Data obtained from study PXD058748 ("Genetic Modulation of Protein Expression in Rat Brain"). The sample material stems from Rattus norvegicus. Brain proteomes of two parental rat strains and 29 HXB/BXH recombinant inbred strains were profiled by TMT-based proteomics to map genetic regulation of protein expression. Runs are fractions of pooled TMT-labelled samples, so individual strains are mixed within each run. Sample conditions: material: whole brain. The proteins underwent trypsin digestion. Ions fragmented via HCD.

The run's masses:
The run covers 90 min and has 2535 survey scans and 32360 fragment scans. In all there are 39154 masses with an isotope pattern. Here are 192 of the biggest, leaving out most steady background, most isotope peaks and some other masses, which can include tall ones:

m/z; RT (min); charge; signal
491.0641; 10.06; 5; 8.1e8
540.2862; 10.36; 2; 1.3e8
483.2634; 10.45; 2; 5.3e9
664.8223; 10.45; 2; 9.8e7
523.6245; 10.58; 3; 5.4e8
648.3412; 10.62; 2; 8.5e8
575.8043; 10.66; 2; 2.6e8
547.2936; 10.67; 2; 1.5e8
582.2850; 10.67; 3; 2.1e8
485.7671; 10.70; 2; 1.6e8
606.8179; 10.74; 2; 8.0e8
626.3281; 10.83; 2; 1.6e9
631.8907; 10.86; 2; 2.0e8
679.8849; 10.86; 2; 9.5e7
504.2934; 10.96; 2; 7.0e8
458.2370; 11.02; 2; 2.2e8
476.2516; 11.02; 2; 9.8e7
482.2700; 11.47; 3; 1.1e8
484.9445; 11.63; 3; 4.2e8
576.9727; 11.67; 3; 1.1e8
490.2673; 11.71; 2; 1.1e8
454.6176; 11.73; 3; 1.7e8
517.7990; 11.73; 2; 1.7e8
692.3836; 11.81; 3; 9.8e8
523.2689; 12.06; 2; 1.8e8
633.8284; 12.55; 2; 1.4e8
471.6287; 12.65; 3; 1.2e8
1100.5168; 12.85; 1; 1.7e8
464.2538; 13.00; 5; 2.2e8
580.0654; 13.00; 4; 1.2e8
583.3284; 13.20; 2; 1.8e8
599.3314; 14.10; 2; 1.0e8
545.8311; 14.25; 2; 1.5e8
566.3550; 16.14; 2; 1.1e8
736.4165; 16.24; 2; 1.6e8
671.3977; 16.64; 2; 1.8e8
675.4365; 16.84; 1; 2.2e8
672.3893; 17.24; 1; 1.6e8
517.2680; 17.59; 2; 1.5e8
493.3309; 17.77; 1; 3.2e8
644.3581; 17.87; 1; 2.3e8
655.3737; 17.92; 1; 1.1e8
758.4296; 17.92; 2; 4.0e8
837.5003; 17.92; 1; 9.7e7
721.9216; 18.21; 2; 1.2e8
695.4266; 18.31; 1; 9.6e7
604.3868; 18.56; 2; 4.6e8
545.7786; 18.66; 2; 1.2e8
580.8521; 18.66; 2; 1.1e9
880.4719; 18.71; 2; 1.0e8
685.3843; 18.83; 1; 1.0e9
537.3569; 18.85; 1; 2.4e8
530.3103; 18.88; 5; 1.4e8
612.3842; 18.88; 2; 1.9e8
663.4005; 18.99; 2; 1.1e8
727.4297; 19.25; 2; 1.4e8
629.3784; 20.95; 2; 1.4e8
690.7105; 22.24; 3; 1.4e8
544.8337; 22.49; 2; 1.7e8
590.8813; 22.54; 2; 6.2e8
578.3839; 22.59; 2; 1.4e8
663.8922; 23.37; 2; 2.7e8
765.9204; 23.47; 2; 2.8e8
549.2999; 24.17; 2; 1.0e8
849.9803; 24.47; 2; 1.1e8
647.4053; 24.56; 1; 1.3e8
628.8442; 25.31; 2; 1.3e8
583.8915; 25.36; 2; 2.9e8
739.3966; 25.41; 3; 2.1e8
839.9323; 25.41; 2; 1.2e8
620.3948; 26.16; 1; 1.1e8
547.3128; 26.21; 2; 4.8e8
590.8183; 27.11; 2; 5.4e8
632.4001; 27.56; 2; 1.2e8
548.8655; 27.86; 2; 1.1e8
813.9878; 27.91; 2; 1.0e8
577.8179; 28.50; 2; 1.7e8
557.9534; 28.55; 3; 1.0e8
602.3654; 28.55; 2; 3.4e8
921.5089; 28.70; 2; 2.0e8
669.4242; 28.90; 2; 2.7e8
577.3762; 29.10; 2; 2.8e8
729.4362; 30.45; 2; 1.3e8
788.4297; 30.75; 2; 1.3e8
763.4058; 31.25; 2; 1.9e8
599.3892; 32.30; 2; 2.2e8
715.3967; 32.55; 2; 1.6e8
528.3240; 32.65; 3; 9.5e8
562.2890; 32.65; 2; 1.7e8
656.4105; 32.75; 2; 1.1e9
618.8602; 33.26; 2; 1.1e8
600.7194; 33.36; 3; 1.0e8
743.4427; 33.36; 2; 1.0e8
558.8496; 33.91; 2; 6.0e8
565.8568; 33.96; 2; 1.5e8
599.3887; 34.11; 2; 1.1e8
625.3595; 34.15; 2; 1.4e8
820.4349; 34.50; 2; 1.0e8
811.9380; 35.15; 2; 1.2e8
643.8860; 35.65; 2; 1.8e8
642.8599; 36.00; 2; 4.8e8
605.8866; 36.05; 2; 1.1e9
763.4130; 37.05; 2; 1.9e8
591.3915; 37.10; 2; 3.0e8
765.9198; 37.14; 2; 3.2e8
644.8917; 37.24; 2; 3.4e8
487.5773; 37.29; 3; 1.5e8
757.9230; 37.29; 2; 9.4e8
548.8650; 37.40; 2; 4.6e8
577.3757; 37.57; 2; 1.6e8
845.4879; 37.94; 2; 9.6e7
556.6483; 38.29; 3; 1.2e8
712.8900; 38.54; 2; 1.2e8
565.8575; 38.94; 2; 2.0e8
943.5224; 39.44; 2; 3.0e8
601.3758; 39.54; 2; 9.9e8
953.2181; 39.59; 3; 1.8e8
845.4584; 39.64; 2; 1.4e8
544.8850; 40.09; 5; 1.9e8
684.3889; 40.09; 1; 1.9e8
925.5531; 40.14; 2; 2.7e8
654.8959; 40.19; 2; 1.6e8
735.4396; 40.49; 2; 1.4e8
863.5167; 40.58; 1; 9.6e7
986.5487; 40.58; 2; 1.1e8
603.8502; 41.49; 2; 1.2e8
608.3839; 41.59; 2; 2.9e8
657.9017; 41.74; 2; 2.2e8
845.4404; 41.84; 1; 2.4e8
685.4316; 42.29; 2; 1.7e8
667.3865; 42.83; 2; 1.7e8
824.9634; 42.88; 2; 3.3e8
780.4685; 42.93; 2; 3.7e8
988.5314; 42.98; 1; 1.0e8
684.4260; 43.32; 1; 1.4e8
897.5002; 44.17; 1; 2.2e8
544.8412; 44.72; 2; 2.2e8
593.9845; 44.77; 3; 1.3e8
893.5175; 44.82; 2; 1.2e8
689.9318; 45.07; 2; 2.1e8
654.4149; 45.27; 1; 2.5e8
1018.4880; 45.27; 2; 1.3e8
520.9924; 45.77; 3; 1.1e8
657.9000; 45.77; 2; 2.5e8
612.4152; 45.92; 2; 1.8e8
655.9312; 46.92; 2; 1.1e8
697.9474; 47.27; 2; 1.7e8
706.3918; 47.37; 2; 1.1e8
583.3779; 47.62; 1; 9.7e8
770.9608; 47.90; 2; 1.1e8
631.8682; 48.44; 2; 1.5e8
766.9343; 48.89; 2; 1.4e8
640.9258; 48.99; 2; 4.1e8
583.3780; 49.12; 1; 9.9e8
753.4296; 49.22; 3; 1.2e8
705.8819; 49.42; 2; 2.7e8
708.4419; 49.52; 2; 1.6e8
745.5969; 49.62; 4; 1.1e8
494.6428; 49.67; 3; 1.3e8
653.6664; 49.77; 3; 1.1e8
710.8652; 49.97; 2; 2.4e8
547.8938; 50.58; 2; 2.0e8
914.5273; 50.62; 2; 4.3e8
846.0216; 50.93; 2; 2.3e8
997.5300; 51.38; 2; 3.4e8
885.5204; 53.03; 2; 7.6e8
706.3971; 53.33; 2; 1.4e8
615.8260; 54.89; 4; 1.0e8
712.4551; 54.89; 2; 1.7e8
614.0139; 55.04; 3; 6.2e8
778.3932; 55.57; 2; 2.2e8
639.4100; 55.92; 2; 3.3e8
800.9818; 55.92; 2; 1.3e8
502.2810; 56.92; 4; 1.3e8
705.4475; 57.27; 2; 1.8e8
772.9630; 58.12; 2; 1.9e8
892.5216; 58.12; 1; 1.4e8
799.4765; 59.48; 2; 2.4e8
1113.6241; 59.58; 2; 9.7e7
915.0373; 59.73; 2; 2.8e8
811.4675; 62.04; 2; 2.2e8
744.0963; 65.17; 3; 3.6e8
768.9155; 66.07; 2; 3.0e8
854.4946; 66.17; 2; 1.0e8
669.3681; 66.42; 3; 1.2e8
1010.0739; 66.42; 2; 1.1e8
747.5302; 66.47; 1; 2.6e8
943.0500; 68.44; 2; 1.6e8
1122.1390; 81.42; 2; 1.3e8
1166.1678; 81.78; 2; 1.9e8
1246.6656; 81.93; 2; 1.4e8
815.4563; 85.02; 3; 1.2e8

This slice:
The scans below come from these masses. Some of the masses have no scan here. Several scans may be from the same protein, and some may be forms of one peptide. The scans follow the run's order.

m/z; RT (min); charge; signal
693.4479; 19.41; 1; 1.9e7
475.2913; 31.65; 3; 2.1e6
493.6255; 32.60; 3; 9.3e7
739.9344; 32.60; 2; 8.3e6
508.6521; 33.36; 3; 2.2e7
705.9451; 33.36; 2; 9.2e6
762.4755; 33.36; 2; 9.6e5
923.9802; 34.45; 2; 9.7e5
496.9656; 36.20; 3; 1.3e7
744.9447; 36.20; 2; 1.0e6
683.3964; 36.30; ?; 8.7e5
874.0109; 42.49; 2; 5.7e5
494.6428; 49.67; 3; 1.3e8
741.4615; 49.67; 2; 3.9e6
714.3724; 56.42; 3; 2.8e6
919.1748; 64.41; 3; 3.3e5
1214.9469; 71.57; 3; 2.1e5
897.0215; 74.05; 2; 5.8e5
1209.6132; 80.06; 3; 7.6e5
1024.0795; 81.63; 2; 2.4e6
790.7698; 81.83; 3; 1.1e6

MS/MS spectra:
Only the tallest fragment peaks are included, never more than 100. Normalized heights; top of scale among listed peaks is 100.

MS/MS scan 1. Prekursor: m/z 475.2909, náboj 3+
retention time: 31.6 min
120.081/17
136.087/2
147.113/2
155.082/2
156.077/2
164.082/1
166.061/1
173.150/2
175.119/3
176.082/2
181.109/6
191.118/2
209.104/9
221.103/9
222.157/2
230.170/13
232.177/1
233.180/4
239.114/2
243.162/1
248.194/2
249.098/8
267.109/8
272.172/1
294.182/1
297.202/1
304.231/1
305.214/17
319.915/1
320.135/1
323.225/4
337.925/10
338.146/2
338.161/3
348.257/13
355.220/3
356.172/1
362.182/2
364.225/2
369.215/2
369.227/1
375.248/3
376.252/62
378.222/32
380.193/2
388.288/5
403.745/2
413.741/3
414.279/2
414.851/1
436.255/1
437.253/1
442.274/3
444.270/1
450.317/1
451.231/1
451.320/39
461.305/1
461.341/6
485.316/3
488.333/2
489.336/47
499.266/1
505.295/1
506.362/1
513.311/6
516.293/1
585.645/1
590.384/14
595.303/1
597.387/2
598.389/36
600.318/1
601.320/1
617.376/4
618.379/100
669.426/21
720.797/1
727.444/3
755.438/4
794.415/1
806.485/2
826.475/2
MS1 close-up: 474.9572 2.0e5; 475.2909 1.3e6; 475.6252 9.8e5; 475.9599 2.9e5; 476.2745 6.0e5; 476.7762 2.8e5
Proposed sequence: (+304.21)-ALEHAFK(+304.21)
Confidence: high, 99%
Protein: Cytoplasmic dynein 1 heavy chain 1 (Dync1h1, P38650)
Explained peaks:
618.379,b3+
376.252,b1+
489.336,b2+
451.320,y1+
598.389,y2+
378.222,b4++
669.426,y3+
120.081,imm(F)
305.214,tag ion
590.384,a3+
348.257,a1+
209.104,HA internal
267.109,EH internal
249.098,EH-H2O internal
461.341,a2+
181.109,HA-CO internal
755.438,b4+
413.741,b5++
727.444,a4+
380.193,LEH internal
403.745,y4++
338.146,EHA internal
369.215,b4-H2O++
806.485,y4+
826.475,b5+
362.182,LEH-H2O internal
239.114,EH-CO internal
516.293,y6-NH3++
320.135,EHA-H2O internal
451.231,LEHA internal
356.172,HAF internal

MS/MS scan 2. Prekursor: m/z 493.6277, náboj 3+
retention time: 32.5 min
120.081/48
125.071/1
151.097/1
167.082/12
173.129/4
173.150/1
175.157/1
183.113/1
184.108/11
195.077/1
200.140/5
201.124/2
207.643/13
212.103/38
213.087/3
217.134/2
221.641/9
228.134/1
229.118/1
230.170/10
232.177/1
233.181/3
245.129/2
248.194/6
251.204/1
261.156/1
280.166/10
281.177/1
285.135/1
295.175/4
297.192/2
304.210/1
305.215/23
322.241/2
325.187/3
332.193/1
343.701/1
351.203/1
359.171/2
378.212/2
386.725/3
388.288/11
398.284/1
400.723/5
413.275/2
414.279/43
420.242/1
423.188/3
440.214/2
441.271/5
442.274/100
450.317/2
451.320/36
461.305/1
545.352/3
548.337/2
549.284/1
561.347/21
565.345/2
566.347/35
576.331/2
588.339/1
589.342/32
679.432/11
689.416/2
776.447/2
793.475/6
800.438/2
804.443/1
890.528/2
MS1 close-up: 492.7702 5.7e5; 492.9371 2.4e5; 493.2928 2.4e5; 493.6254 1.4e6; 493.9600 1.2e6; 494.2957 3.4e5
Proposed sequence: (+304.21)-HFPNIDK(+304.21)
Confidence: high, 99%
Protein: Cytoplasmic dynein 1 heavy chain 1 (Dync1h1, P38650)
Explained peaks:
442.274,b1+
120.081,imm(F)
414.279,a1+
212.103,PN internal
451.320,y1+
566.347,y2+
589.342,b2+
305.215,tag ion
561.347,a2+
184.108,PN-CO internal
679.432,y3+
221.641,b1++
793.475,y4+
400.723,b4++
200.140,NI-CO internal
295.175,b2++
325.187,PNI internal
776.447,y4-NH3+
548.337,y2-H2O+
890.528,y5+
440.214,PNID internal
245.129,FP internal
800.438,b4+
201.124,ID-CO internal
359.171,FPN internal
217.134,FP-CO internal
228.134,NI internal
343.701,b3++
229.118,ID internal

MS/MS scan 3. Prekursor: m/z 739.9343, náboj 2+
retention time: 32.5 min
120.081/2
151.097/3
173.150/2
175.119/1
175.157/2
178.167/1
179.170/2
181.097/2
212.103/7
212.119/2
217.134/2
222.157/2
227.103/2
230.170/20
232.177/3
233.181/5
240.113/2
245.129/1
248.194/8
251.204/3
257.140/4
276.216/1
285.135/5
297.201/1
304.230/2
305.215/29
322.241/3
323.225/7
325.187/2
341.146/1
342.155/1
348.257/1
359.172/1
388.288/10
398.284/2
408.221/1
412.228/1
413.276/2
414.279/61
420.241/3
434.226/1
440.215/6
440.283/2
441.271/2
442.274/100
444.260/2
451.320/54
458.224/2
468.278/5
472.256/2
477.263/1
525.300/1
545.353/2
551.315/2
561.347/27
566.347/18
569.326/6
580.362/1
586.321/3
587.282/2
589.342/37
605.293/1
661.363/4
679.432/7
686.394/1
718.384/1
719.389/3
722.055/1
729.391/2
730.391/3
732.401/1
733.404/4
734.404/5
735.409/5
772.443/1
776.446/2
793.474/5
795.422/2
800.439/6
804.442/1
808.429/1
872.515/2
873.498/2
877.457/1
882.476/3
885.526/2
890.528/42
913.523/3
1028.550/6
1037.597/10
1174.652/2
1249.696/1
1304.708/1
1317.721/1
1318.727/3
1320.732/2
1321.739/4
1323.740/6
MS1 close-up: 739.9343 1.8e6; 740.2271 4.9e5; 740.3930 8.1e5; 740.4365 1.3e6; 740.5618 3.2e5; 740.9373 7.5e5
Same neutral mass as scan 2, in a different charge state and at about the same time. Recurring here: that scan's b1+, b2+, b4+, y1+, y2+, y3+, y4+ and y5+.
Proposed sequence: (+304.21)-HFPNIDK(+304.21)
Confidence: high, 99%
Protein: Cytoplasmic dynein 1 heavy chain 1 (Dync1h1, P38650)
Explained peaks:
442.274,b1+
414.279,a1+
451.320,y1+
890.528,y5+
589.342,b2+
305.215,tag ion
561.347,a2+
566.347,y2+
1037.597,y6+
212.103,PN internal
679.432,y3+
440.215,PNID internal
800.439,b4+
1028.550,b6+
793.474,y4+
913.523,b5+
873.498,y5-NH3+
325.187,PNI internal
872.515,y5-H2O+
885.526,a5+
120.081,imm(F)
472.256,FPNI internal
776.446,y4-NH3+
217.134,FP-CO internal
245.129,FP internal
686.394,b3+
772.443,a4+
359.172,FPN internal

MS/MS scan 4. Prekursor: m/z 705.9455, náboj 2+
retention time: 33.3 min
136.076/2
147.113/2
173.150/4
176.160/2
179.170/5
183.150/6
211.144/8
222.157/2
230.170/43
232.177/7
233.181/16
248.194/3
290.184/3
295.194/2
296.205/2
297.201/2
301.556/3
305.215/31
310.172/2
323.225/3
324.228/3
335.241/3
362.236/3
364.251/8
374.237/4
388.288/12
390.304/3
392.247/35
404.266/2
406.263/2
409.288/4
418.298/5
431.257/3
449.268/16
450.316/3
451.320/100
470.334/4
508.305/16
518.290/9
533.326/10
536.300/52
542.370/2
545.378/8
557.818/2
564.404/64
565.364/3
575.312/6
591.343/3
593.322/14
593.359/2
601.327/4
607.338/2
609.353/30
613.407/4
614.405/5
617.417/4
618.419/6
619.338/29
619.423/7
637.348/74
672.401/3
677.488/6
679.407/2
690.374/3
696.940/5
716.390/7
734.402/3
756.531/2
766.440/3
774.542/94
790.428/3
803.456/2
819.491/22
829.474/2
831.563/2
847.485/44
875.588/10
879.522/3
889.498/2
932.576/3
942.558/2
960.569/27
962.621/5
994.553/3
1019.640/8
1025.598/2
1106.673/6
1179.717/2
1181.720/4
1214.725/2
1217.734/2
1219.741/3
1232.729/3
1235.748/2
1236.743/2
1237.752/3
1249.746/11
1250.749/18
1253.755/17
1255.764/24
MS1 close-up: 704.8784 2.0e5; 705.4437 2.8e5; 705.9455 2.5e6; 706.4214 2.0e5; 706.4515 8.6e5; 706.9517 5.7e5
Proposed sequence: (+304.21)-SGSTPILK(+304.21)
Confidence: high, 99%
Protein: Protein Niban 2 (Niban2, B4F7E8)
Explained peaks:
451.320,y1+
774.542,y4+
637.348,b4+
564.404,y2+
536.300,b3+
847.485,b6+
392.247,b1+
305.215,tag ion
609.353,a4+
619.338,b4-H2O+
960.569,b7+
819.491,a6+
449.268,b2+
508.305,a3+
875.588,y5+
518.290,b3-H2O+
1019.640,y7+
364.251,a1+
211.144,PI internal
716.390,b5-H2O+
677.488,y3+
183.150,PI-CO internal
962.621,y6+
696.940,prec-H2O++
324.228,PIL internal
734.402,b5+
932.576,a7+
431.257,b2-H2O+
942.558,b7-H2O+
829.474,b6-H2O+
756.531,y4-H2O+

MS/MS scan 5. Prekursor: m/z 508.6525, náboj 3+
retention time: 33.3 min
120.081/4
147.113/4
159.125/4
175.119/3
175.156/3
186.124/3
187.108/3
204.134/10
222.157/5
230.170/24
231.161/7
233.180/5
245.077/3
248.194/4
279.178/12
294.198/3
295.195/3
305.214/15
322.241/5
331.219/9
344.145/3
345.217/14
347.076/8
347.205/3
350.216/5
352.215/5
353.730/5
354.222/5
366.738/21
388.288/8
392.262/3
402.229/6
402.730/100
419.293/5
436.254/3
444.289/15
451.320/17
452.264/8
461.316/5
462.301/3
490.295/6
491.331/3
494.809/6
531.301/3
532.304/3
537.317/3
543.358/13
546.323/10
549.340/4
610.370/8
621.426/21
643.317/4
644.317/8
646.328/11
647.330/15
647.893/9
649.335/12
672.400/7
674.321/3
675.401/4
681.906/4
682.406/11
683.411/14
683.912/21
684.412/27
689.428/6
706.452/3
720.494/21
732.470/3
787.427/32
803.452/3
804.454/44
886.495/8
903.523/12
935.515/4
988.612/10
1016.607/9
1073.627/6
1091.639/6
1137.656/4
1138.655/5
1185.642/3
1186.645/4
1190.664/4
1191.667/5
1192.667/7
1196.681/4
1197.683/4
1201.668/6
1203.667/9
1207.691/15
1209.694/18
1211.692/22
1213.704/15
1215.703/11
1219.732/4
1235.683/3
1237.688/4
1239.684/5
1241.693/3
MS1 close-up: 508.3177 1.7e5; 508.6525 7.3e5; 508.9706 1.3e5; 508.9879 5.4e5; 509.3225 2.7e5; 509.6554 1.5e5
Proposed sequence: (+304.21)-RVEDVLGK(+304.21)
Confidence: high, 99%
Protein: Cytoplasmic dynein 1 heavy chain 1 (Dync1h1, P38650)
Explained peaks:
402.730,b4++
804.454,b4+
787.427,b4-NH3+
720.494,y4+
621.426,y3+
451.320,y1+
305.214,tag ion
345.217,b3++
543.358,b2-NH3+
903.523,b5+
279.178,y5+++
988.612,a6+
1016.607,b6+
886.495,b5-NH3+
452.264,b5++
231.161,b1++
672.400,b3-NH3+
689.428,b3+
1073.627,b7+
461.316,b1+
537.317,b7++
344.145,VED internal

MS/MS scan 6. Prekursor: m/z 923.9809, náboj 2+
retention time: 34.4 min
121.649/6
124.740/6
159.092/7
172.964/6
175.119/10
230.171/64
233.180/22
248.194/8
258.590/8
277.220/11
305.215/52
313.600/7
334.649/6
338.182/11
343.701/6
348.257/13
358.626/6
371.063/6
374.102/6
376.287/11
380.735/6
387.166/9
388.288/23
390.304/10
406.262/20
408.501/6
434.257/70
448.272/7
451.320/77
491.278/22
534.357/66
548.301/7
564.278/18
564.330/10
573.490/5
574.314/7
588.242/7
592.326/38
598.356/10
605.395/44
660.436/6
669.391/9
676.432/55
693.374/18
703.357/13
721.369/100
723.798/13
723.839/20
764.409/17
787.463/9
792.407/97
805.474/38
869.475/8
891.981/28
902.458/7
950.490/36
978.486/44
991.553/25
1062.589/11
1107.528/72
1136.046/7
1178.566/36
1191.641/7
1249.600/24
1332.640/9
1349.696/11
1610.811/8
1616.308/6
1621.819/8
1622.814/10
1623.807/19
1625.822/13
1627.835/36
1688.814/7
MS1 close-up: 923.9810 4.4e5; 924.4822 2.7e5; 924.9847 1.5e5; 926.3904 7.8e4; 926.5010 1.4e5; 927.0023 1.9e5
Proposed sequence: (+304.21)-EGTEAWEAAM(+15.99)K(+304.21)
Confidence: high, 99%
Protein: Cytoplasmic dynein 1 heavy chain 1 (Dync1h1, P38650)
Explained peaks:
721.369,b4+
792.407,b5+
451.320,y1+
1107.528,b7+
434.257,b1+
534.357,y2-CH4SO+
676.432,y4-CH4SO+
305.215,tag ion
978.486,b6+
605.395,y3-CH4SO+
592.326,b3+
805.474,y5-CH4SO+
1178.566,b8+
950.490,a6+
891.981,prec-CH4SO++
991.553,y6-CH4SO+
1249.600,b9+
491.278,b2+
406.262,a1+
693.374,a4+
764.409,a5+
703.357,b4-H2O+
1062.589,y7-CH4SO+
1349.696,y10-CH4SO+
564.330,a3+
598.356,y2+
669.391,y3+
387.166,EAW internal
1332.640,b10-CH4SO+
869.475,y5+
1191.641,y8-CH4SO+
159.092,imm(W)
574.314,b3-H2O+

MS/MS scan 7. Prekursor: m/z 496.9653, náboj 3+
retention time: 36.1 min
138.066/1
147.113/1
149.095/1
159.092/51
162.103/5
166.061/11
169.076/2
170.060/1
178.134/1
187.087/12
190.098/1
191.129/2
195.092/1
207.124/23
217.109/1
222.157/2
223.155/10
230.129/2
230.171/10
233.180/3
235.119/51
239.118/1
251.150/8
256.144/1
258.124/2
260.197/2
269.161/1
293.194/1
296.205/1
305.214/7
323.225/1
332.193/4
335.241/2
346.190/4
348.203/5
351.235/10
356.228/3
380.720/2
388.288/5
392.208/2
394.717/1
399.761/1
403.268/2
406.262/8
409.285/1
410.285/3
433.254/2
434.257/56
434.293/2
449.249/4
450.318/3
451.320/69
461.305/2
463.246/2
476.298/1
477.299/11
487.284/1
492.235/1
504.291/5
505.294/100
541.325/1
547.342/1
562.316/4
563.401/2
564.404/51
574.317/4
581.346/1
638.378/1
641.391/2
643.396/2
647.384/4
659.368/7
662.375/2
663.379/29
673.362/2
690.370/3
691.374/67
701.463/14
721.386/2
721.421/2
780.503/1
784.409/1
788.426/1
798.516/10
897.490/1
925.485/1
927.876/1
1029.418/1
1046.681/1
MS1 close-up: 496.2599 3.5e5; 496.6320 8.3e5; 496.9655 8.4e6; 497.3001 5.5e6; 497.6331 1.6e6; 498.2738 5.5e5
Proposed sequence: (+304.21)-EAWPHIK(+304.21)
Confidence: high, 99%
Protein: 6-phosphogluconate dehydrogenase, decarboxylating (Q7TP11)
Explained peaks:
505.294,b2+
451.320,y1+
691.374,b3+
434.257,b1+
159.092,imm(W)
564.404,y2+
235.119,PH internal
663.379,a3+
207.124,PH-CO internal
701.463,y3+
477.299,a2+
351.235,y3++
798.516,y4+
223.155,HI-CO internal
251.150,HI internal
406.262,a1+
305.214,tag ion
348.203,PHI internal
230.129,AW-CO internal
258.124,AW internal
673.362,b3-H2O+
434.293,y1-NH3+
463.246,b5++
487.284,b2-H2O+
788.426,b4+
399.761,y4++
925.485,b5+
492.235,AWPH internal
897.490,a5+
780.503,y4-H2O+

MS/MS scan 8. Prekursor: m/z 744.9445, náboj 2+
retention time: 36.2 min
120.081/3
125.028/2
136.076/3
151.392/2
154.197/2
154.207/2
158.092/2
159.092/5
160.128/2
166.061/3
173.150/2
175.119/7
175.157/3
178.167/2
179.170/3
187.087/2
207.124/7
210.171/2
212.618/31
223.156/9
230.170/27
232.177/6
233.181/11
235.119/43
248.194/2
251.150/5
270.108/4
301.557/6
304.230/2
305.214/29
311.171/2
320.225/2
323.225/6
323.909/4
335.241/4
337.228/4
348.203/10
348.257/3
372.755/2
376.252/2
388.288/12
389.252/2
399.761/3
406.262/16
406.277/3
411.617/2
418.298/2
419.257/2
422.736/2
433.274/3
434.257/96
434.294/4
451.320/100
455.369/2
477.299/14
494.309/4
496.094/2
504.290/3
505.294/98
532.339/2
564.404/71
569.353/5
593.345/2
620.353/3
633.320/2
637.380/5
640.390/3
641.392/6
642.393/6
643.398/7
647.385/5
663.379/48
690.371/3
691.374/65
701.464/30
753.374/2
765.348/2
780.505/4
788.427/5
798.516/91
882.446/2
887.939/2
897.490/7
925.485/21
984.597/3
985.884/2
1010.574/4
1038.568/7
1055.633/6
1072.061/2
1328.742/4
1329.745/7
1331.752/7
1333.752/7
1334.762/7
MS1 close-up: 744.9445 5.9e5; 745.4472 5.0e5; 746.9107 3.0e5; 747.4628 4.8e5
Same neutral mass as scan 7, in a different charge state and at about the same time. Shared peaks include scan 7's b3+, b4+, b5+, y1+, y2+, y3+, y4+ and y4++.
Proposed sequence: (+304.21)-EAWPHIK(+304.21)
Confidence: high, 99%
Protein: 6-phosphogluconate dehydrogenase, decarboxylating (Q7TP11)
Explained peaks:
451.320,y1+
505.294,b2+
434.257,b1+
798.516,y4+
564.404,y2+
691.374,b3+
663.379,a3+
235.119,PH internal
701.464,y3+
305.214,tag ion
925.485,b5+
406.262,a1+
477.299,a2+
348.203,PHI internal
223.156,HI-CO internal
897.490,a5+
1038.568,b6+
207.124,PH-CO internal
1055.633,y6+
788.427,b4+
159.092,imm(W)
251.150,HI internal
1010.574,a6+
434.294,y1-NH3+
780.505,y4-H2O+
399.761,y4++
984.597,y5+

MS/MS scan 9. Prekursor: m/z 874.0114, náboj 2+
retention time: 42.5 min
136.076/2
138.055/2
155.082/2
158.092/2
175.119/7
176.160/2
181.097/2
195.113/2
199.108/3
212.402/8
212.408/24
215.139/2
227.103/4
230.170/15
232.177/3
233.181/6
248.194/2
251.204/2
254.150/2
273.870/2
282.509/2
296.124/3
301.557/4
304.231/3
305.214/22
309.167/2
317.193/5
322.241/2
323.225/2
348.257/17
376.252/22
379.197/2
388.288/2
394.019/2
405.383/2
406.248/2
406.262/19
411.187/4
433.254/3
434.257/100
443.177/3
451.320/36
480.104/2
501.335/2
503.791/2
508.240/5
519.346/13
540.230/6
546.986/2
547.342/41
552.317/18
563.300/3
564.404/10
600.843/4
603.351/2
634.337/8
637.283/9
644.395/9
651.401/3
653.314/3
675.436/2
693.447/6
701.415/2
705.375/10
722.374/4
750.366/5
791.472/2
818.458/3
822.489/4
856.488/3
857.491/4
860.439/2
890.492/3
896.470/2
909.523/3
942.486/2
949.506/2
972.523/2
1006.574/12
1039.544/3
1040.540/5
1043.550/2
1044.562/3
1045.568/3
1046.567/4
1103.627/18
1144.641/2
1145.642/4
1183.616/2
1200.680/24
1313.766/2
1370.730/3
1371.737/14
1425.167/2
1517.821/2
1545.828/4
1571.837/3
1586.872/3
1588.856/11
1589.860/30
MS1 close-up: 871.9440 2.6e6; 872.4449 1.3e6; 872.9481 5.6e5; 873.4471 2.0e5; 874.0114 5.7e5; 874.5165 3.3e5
Proposed sequence: (+304.21)-ELPPPSEEIK(+304.21)
Confidence: high, 99%
Protein: THO complex subunit 1 (Thoc1, A0ABK0LAE4)
Explained peaks:
434.257,b1+
547.342,b2+
451.320,y1+
1200.680,y8+
305.214,tag ion
406.262,a1+
552.317,y7++
1103.627,y7+
519.346,a2+
1006.574,y6+
564.404,y2+
644.395,b3+
637.283,PPPSEE internal
540.230,PPSEE internal
693.447,y3+
508.240,PPPSE internal
411.187,PPSE internal
822.489,y4+
600.843,y8++
443.177,PSEE internal
653.314,PPSEEI internal
909.523,y5+
675.436,y3-H2O+
1183.616,b8+
503.791,y6++
1313.766,y9+
195.113,PP internal
379.197,PPPS internal

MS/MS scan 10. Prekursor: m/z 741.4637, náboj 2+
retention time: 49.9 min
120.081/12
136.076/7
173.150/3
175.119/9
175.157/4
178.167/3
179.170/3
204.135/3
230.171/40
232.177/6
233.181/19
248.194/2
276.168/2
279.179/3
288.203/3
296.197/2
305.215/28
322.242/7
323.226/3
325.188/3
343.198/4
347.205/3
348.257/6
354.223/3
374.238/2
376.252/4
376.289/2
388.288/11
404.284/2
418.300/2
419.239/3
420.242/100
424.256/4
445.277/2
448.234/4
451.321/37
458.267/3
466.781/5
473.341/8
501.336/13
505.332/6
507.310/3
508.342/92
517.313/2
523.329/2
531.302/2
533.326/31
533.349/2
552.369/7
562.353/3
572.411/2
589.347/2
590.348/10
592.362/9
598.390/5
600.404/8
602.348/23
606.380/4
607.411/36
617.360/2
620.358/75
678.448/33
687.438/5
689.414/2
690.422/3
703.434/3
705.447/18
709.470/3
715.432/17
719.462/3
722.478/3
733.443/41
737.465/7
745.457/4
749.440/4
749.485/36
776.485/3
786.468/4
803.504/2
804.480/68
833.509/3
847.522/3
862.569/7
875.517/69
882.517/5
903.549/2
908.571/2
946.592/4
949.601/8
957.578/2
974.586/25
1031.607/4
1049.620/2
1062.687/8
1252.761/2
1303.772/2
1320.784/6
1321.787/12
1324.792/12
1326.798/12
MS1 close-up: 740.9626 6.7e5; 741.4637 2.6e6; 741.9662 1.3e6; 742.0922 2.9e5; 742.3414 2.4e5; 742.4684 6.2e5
Proposed sequence: (+304.21)-DLSIAAVGK(+304.21)
Confidence: high, 99%
Protein: SIN3 transcription regulator family member B (Sin3b, A0ABK0LBX2)
Explained peaks:
420.242,b1+
508.342,y2+
620.358,b3+
875.517,b6+
804.480,b5+
733.443,b4+
451.321,y1+
749.485,y5+
607.411,y3+
678.448,y4+
533.326,b2+
305.215,tag ion
974.586,b7+
602.348,b3-H2O+
705.447,a4+
715.432,b4-H2O+
592.362,a3+
949.601,y7+
1062.687,y8+
862.569,y6+
505.332,a2+
946.592,a7+
786.468,b5-H2O+
1031.607,b8+
343.198,SIAA internal
847.522,a6+
776.485,a5+
523.329,y8-NH3++

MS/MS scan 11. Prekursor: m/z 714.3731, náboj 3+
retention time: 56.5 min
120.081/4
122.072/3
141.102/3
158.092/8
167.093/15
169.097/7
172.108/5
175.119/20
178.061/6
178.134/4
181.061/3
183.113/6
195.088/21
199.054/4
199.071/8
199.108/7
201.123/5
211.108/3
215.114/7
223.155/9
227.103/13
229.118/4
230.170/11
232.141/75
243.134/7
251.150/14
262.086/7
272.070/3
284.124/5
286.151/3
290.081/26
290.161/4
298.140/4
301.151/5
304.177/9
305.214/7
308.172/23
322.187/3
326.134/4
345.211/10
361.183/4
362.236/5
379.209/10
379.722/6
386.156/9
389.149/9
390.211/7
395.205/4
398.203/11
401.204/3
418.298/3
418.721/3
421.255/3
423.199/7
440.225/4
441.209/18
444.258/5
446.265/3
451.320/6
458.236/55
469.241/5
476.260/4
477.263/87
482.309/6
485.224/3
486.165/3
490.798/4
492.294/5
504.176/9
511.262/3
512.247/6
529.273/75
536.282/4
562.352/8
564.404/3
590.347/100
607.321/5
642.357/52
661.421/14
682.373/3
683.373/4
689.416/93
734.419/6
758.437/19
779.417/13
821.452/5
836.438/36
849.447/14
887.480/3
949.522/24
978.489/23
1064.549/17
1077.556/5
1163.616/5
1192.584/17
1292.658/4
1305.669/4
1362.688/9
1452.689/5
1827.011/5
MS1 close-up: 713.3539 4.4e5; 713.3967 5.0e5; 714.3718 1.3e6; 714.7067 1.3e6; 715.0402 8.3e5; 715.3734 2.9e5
Proposed sequence: (+304.21)-GDLVC(+57.02)EVDLGHLAPEGR
Confidence: high, 99%
Protein: 15-oxoprostaglandin 13-reductase (Ptgr3, D4A264)
Explained peaks:
590.347,b3+
689.416,b4+
477.263,b2+
529.273,y5+
232.141,y2+
458.236,y4+
642.357,y6+
836.438,y8+
290.081,C(+57.02)E internal
949.522,y9+
978.489,b6+
308.172,LGH internal
195.088,GH internal
175.119,y1+
441.209,y4-NH3+
1064.549,y10+
1192.584,b8+
167.093,GH-CO internal
251.150,HL internal
661.421,a4+
849.447,b5+
779.417,y7+
227.103,PE internal
379.209,GHLA internal
504.176,C(+57.02)EVD internal
1362.688,b10+
223.155,HL-CO internal
389.149,VC(+57.02)E internal
562.352,a3+
158.092,y1-NH3+
390.211,y7++
169.097,AP internal
305.214,tag ion
262.086,C(+57.02)E-CO internal
215.114,y2-NH3+
199.108,PE-CO internal
423.199,DLGH internal
512.247,y5-NH3+
821.452,a5+
201.123,DL-CO internal
284.124,PEG internal
1452.689,y13+
1163.616,y11+
362.236,b1+
1077.556,b7+
440.225,y4-H2O+
1305.669,b9+
298.140,APE internal
361.183,y3+
1292.658,y12+
229.118,DL internal
272.070,C(+57.02)E-H2O internal
511.262,y5-H2O+
418.721,y8++
141.102,AP-CO internal
322.187,HLA internal
421.255,LGHL internal

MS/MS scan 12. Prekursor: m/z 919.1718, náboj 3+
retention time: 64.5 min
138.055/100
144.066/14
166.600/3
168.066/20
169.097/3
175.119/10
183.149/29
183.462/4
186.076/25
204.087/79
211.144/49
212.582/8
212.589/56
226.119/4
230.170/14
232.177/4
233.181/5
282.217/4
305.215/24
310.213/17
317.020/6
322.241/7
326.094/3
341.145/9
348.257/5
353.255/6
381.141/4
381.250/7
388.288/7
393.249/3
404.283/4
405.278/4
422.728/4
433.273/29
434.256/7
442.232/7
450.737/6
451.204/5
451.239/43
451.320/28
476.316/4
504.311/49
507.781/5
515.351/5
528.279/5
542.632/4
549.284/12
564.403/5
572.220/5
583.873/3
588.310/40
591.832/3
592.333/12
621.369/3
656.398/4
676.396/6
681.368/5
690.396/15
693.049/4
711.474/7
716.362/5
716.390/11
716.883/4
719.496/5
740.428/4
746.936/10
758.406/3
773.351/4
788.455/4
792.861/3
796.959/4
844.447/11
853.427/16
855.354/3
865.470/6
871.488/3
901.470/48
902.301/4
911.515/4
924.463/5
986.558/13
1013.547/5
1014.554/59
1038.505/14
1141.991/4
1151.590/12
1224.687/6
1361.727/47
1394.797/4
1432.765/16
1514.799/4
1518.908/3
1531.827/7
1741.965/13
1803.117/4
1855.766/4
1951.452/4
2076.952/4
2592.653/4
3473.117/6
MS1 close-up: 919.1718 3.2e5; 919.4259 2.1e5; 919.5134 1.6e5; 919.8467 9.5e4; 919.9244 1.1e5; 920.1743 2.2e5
Proposed sequence: (+304.21)-QAPDQGLPLVAPILNAHQPSTQR
Confidence: fairly high, 90%
Protein: Integrin alpha-7 (Itga7, Q63258)
Explained peaks:
1014.554,b7+
504.311,b2+
901.470,b6+
1361.727,y12+
588.310,y5+
433.273,b1+
305.215,tag ion
310.213,PLV internal
1432.765,y13+
853.427,y7+
1038.505,y9+
1741.965,y16+
986.558,a7+
1151.590,y10+
716.390,b4+
844.447,b5+
175.119,y1+
341.145,PDQ internal
381.250,GLPL internal
1531.827,y14+
1224.687,b9+
451.204,NAHQ internal
924.463,y8+
716.362,y6+
681.368,y12++
405.278,a1+
1394.797,b11+
476.316,a2+
1514.799,y14-NH3+
716.883,y13++
871.488,y16++

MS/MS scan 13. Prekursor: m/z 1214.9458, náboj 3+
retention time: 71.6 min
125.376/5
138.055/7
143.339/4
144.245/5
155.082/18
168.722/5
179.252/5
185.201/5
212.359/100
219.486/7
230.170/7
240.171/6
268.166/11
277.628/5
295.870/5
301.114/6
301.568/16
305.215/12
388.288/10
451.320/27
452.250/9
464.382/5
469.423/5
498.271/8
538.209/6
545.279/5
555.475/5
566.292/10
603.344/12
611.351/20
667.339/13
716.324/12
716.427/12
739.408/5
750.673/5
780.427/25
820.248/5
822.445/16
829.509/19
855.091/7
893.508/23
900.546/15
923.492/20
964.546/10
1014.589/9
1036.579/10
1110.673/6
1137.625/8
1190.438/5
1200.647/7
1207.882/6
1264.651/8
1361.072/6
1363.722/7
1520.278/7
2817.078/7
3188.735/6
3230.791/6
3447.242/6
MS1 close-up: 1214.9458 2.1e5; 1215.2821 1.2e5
Proposed sequence: (+304.21)-M(+15.99)NTLLANGEVPGLFEGDEYATLM(+15.99)TQC(+57.02)K(+304.21)
Confidence: fairly high, 90%
Protein: Cytoplasmic dynein 1 heavy chain 1 (Dync1h1, P38650)
Explained peaks:
451.320,y1+
780.427,b4+
893.508,b5+
611.351,y2+
923.492,y5-CH4SO+
829.509,b5-CH4SO+
822.445,y4-H2O+
900.546,b6-CH4SO+
667.339,b3+
305.215,tag ion
716.427,b4-CH4SO+
603.344,b3-CH4SO+
268.166,PGL internal
566.292,b2+
964.546,b6+
1036.579,y6-CH4SO+
452.250,b1+
1014.589,b7-CH4SO+
1264.651,b9+
1137.625,y7-CH4SO+
1363.722,b10+
1200.647,b9-CH4SO+
301.114,NGE internal
739.408,y3+

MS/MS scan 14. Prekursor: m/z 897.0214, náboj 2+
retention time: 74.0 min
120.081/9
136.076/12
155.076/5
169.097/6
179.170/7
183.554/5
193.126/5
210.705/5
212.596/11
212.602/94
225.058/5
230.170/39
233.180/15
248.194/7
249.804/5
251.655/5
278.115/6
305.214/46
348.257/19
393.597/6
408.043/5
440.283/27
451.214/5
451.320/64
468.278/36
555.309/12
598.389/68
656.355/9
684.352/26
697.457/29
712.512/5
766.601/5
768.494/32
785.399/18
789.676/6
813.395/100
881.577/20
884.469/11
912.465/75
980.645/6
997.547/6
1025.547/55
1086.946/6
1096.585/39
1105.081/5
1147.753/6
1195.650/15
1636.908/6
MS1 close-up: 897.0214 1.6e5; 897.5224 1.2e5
Proposed sequence: (+304.21)-YSEEVLAVFK(+304.21)
Confidence: high, 99%
Protein: THO complex subunit 1 (Thoc1, A0ABK0LAE4)
Explained peaks:
813.395,b4+
912.465,b5+
598.389,y2+
451.320,y1+
1025.547,b6+
305.214,tag ion
1096.585,b7+
468.278,b1+
768.494,y4+
697.457,y3+
440.283,a1+
684.352,b3+
881.577,y5+
785.399,a4+
1195.650,b8+
136.076,imm(Y)
555.309,b2+
884.469,a5+
120.081,imm(F)
656.355,a3+
980.645,y6+
997.547,a6+

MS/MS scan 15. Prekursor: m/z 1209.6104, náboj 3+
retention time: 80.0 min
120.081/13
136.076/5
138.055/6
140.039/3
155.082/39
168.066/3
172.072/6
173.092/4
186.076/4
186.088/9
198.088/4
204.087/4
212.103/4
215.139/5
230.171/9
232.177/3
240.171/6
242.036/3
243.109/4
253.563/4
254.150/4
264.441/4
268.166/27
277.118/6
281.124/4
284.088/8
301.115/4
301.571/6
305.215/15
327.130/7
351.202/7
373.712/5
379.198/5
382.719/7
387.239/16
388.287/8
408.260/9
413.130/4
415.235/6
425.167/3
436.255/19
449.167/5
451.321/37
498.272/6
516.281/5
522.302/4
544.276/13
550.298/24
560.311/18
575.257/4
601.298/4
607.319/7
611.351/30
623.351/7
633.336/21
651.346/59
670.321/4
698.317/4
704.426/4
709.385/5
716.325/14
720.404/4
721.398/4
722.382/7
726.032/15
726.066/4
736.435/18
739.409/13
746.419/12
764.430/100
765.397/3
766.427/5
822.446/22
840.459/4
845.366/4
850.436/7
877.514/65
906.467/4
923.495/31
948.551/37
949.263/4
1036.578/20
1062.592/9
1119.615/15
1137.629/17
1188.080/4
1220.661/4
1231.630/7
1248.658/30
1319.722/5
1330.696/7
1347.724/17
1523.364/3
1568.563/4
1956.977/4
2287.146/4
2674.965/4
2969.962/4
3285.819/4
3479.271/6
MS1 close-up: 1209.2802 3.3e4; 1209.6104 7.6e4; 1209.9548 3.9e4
Relative to scan 13, the neutral mass is about 16.01 Da lighter. The peaks in common include that scan's y1+, y2+ and y3+. Moved by the same mass: that scan's b1+ to 436.255, b2+ to 550.298, b3+ to 651.346, b4+ to 764.430, b5+ to 877.514.
Proposed sequence: (+304.21)-MNTLLANGEVPGLFEGDEYATLM(+15.99)TQC(+57.02)K(+304.21)
Confidence: high, 98%
Protein: Cytoplasmic dynein 1 heavy chain 1 (Dync1h1, P38650)
Explained peaks:
764.430,b4+
877.514,b5+
651.346,b3+
155.082,PG internal
451.321,y1+
948.551,b6+
923.495,y5-CH4SO+
611.351,y2+
1248.658,b9+
268.166,PGL internal
550.298,b2+
822.446,y4-H2O+
633.336,b3-H2O+
1036.578,y6-CH4SO+
436.255,b1+
736.435,a4+
1137.629,y7-CH4SO+
1347.724,b10+
305.215,tag ion
1119.615,b8+
544.276,PGLFE internal
120.081,imm(F)
739.409,y3+
746.419,b4-H2O+
1062.592,b7+
408.260,a1+
186.088,AN internal
623.351,a3+
722.382,y3-NH3+
1231.630,b9-NH3+
1330.696,b10-NH3+
172.072,NG internal
277.118,FE internal
415.235,PGLF internal
215.139,TL internal
449.167,FEGD internal
136.076,imm(Y)
721.398,y3-H2O+
522.302,a2+
301.115,NGE internal
173.092,AT internal
601.298,PGLFEG internal
840.459,y4+
243.109,ANG internal
1220.661,a9+
254.150,VPG internal

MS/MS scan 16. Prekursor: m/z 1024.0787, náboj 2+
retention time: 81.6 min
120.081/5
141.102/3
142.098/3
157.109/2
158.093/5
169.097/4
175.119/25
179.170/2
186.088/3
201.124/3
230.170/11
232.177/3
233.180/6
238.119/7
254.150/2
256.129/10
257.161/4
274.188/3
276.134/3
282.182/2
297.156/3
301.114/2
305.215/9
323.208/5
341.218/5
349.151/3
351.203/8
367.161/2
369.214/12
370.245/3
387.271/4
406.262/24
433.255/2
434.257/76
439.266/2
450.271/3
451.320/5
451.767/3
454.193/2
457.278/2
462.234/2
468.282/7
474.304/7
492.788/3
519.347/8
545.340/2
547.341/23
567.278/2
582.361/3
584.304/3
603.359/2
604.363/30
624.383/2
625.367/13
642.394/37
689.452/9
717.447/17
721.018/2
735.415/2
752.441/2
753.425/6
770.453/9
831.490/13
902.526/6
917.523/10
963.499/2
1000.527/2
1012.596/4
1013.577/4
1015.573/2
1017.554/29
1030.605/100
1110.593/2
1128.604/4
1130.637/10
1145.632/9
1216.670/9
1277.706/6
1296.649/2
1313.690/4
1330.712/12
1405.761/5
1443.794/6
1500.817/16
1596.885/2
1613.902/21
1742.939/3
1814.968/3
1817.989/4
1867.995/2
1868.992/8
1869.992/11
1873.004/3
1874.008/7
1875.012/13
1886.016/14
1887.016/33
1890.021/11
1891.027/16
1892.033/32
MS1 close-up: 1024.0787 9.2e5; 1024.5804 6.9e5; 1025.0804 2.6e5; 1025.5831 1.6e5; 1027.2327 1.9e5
Proposed sequence: (+304.21)-ELGLNADLFQPASLVR
Confidence: high, 99%
Protein: E3 ubiquitin-protein ligase HECTD3 (Hectd3, F1LVZ9)
Explained peaks:
1030.605,y9+
434.257,b1+
642.394,y6+
604.363,b3+
1017.554,b7+
175.119,y1+
406.262,a1+
547.341,b2+
1613.902,y15+
717.447,b4+
1500.817,y14+
831.490,b5+
625.367,y6-NH3+
1330.712,y12+
369.214,PASL internal
1130.637,b8+
256.129,PAS internal
917.523,y8+
689.452,a4+
770.453,y7+
305.215,tag ion
1216.670,y11+
1145.632,y10+
519.347,a2+
474.304,y4+
468.282,PASLV internal
238.119,PAS-H2O internal
902.526,b6+
1277.706,b9+
1443.794,y13+
753.425,y7-NH3+
120.081,imm(F)
1405.761,b10+
158.093,y1-NH3+
257.161,y2-NH3+
169.097,PA internal
1313.690,y12-NH3+
1012.596,y9-H2O+
1128.604,y10-NH3+
387.271,y3+
1013.577,y9-NH3+
201.124,SL internal
141.102,PA-CO internal
186.088,NA internal
274.188,y2+
276.134,FQ internal
370.245,y3-NH3+
297.156,QPA internal
1596.885,y15-NH3+
301.114,NAD internal
1015.573,prec-NH3++
752.441,y7-H2O+
624.383,y6-H2O+
545.340,y5+
457.278,y4-NH3+
157.109,y1-H2O+
1000.527,b7-NH3+

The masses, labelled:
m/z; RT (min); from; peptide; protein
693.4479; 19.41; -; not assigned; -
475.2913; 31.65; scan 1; (+304.21)-ALEHAFK(+304.21); Dync1h1
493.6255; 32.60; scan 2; (+304.21)-HFPNIDK(+304.21); Dync1h1
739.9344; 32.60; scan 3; (+304.21)-HFPNIDK(+304.21); Dync1h1
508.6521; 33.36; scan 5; (+304.21)-RVEDVLGK(+304.21); Dync1h1
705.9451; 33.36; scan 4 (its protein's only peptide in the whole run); (+304.21)-SGSTPILK(+304.21); Niban2 (rests on one peptide)
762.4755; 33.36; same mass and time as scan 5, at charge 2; (+304.21)-RVEDVLGK(+304.21); Dync1h1
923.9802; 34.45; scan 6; (+304.21)-EGTEAWEAAM(+15.99)K(+304.21); Dync1h1
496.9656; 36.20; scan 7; (+304.21)-EAWPHIK(+304.21); 6-phosphogluconate dehydrogenase, decarboxylating (Q7TP11)
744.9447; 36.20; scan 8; (+304.21)-EAWPHIK(+304.21); 6-phosphogluconate dehydrogenase, decarboxylating (Q7TP11)
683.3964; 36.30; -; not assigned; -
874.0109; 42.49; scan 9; (+304.21)-ELPPPSEEIK(+304.21); Thoc1
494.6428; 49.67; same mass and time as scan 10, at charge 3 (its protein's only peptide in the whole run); (+304.21)-DLSIAAVGK(+304.21); Sin3b (rests on one peptide)
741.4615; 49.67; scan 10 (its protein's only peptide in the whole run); (+304.21)-DLSIAAVGK(+304.21); Sin3b (rests on one peptide)
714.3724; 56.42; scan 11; (+304.21)-GDLVC(+57.02)EVDLGHLAPEGR; Ptgr3
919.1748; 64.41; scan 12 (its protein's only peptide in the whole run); (+304.21)-QAPDQGLPLVAPILNAHQPSTQR; Itga7 (rests on one peptide)
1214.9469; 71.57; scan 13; (+304.21)-M(+15.99)NTLLANGEVPGLFEGDEYATLM(+15.99)TQC(+57.02)K(+304.21); Dync1h1
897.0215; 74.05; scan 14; (+304.21)-YSEEVLAVFK(+304.21); Thoc1
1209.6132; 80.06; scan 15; (+304.21)-MNTLLANGEVPGLFEGDEYATLM(+15.99)TQC(+57.02)K(+304.21); Dync1h1
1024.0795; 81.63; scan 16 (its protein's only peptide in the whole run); (+304.21)-ELGLNADLFQPASLVR; Hectd3 (rests on one peptide)
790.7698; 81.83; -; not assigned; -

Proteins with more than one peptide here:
- Scans 1, 2, 3, 5, 6, 13 and 15: 5 peptides of Cytoplasmic dynein 1 heavy chain 1 (Dync1h1, P38650). These scans cover residues 539-549, 662-669, 2434-2440, 2855-2861 and 3006-3032 of its 4644 residues.
- Scans 9 and 14: 2 peptides of THO complex subunit 1 (Thoc1, A0ABK0LAE4). These scans cover residues 281-290 and 550-559 of its 675 residues.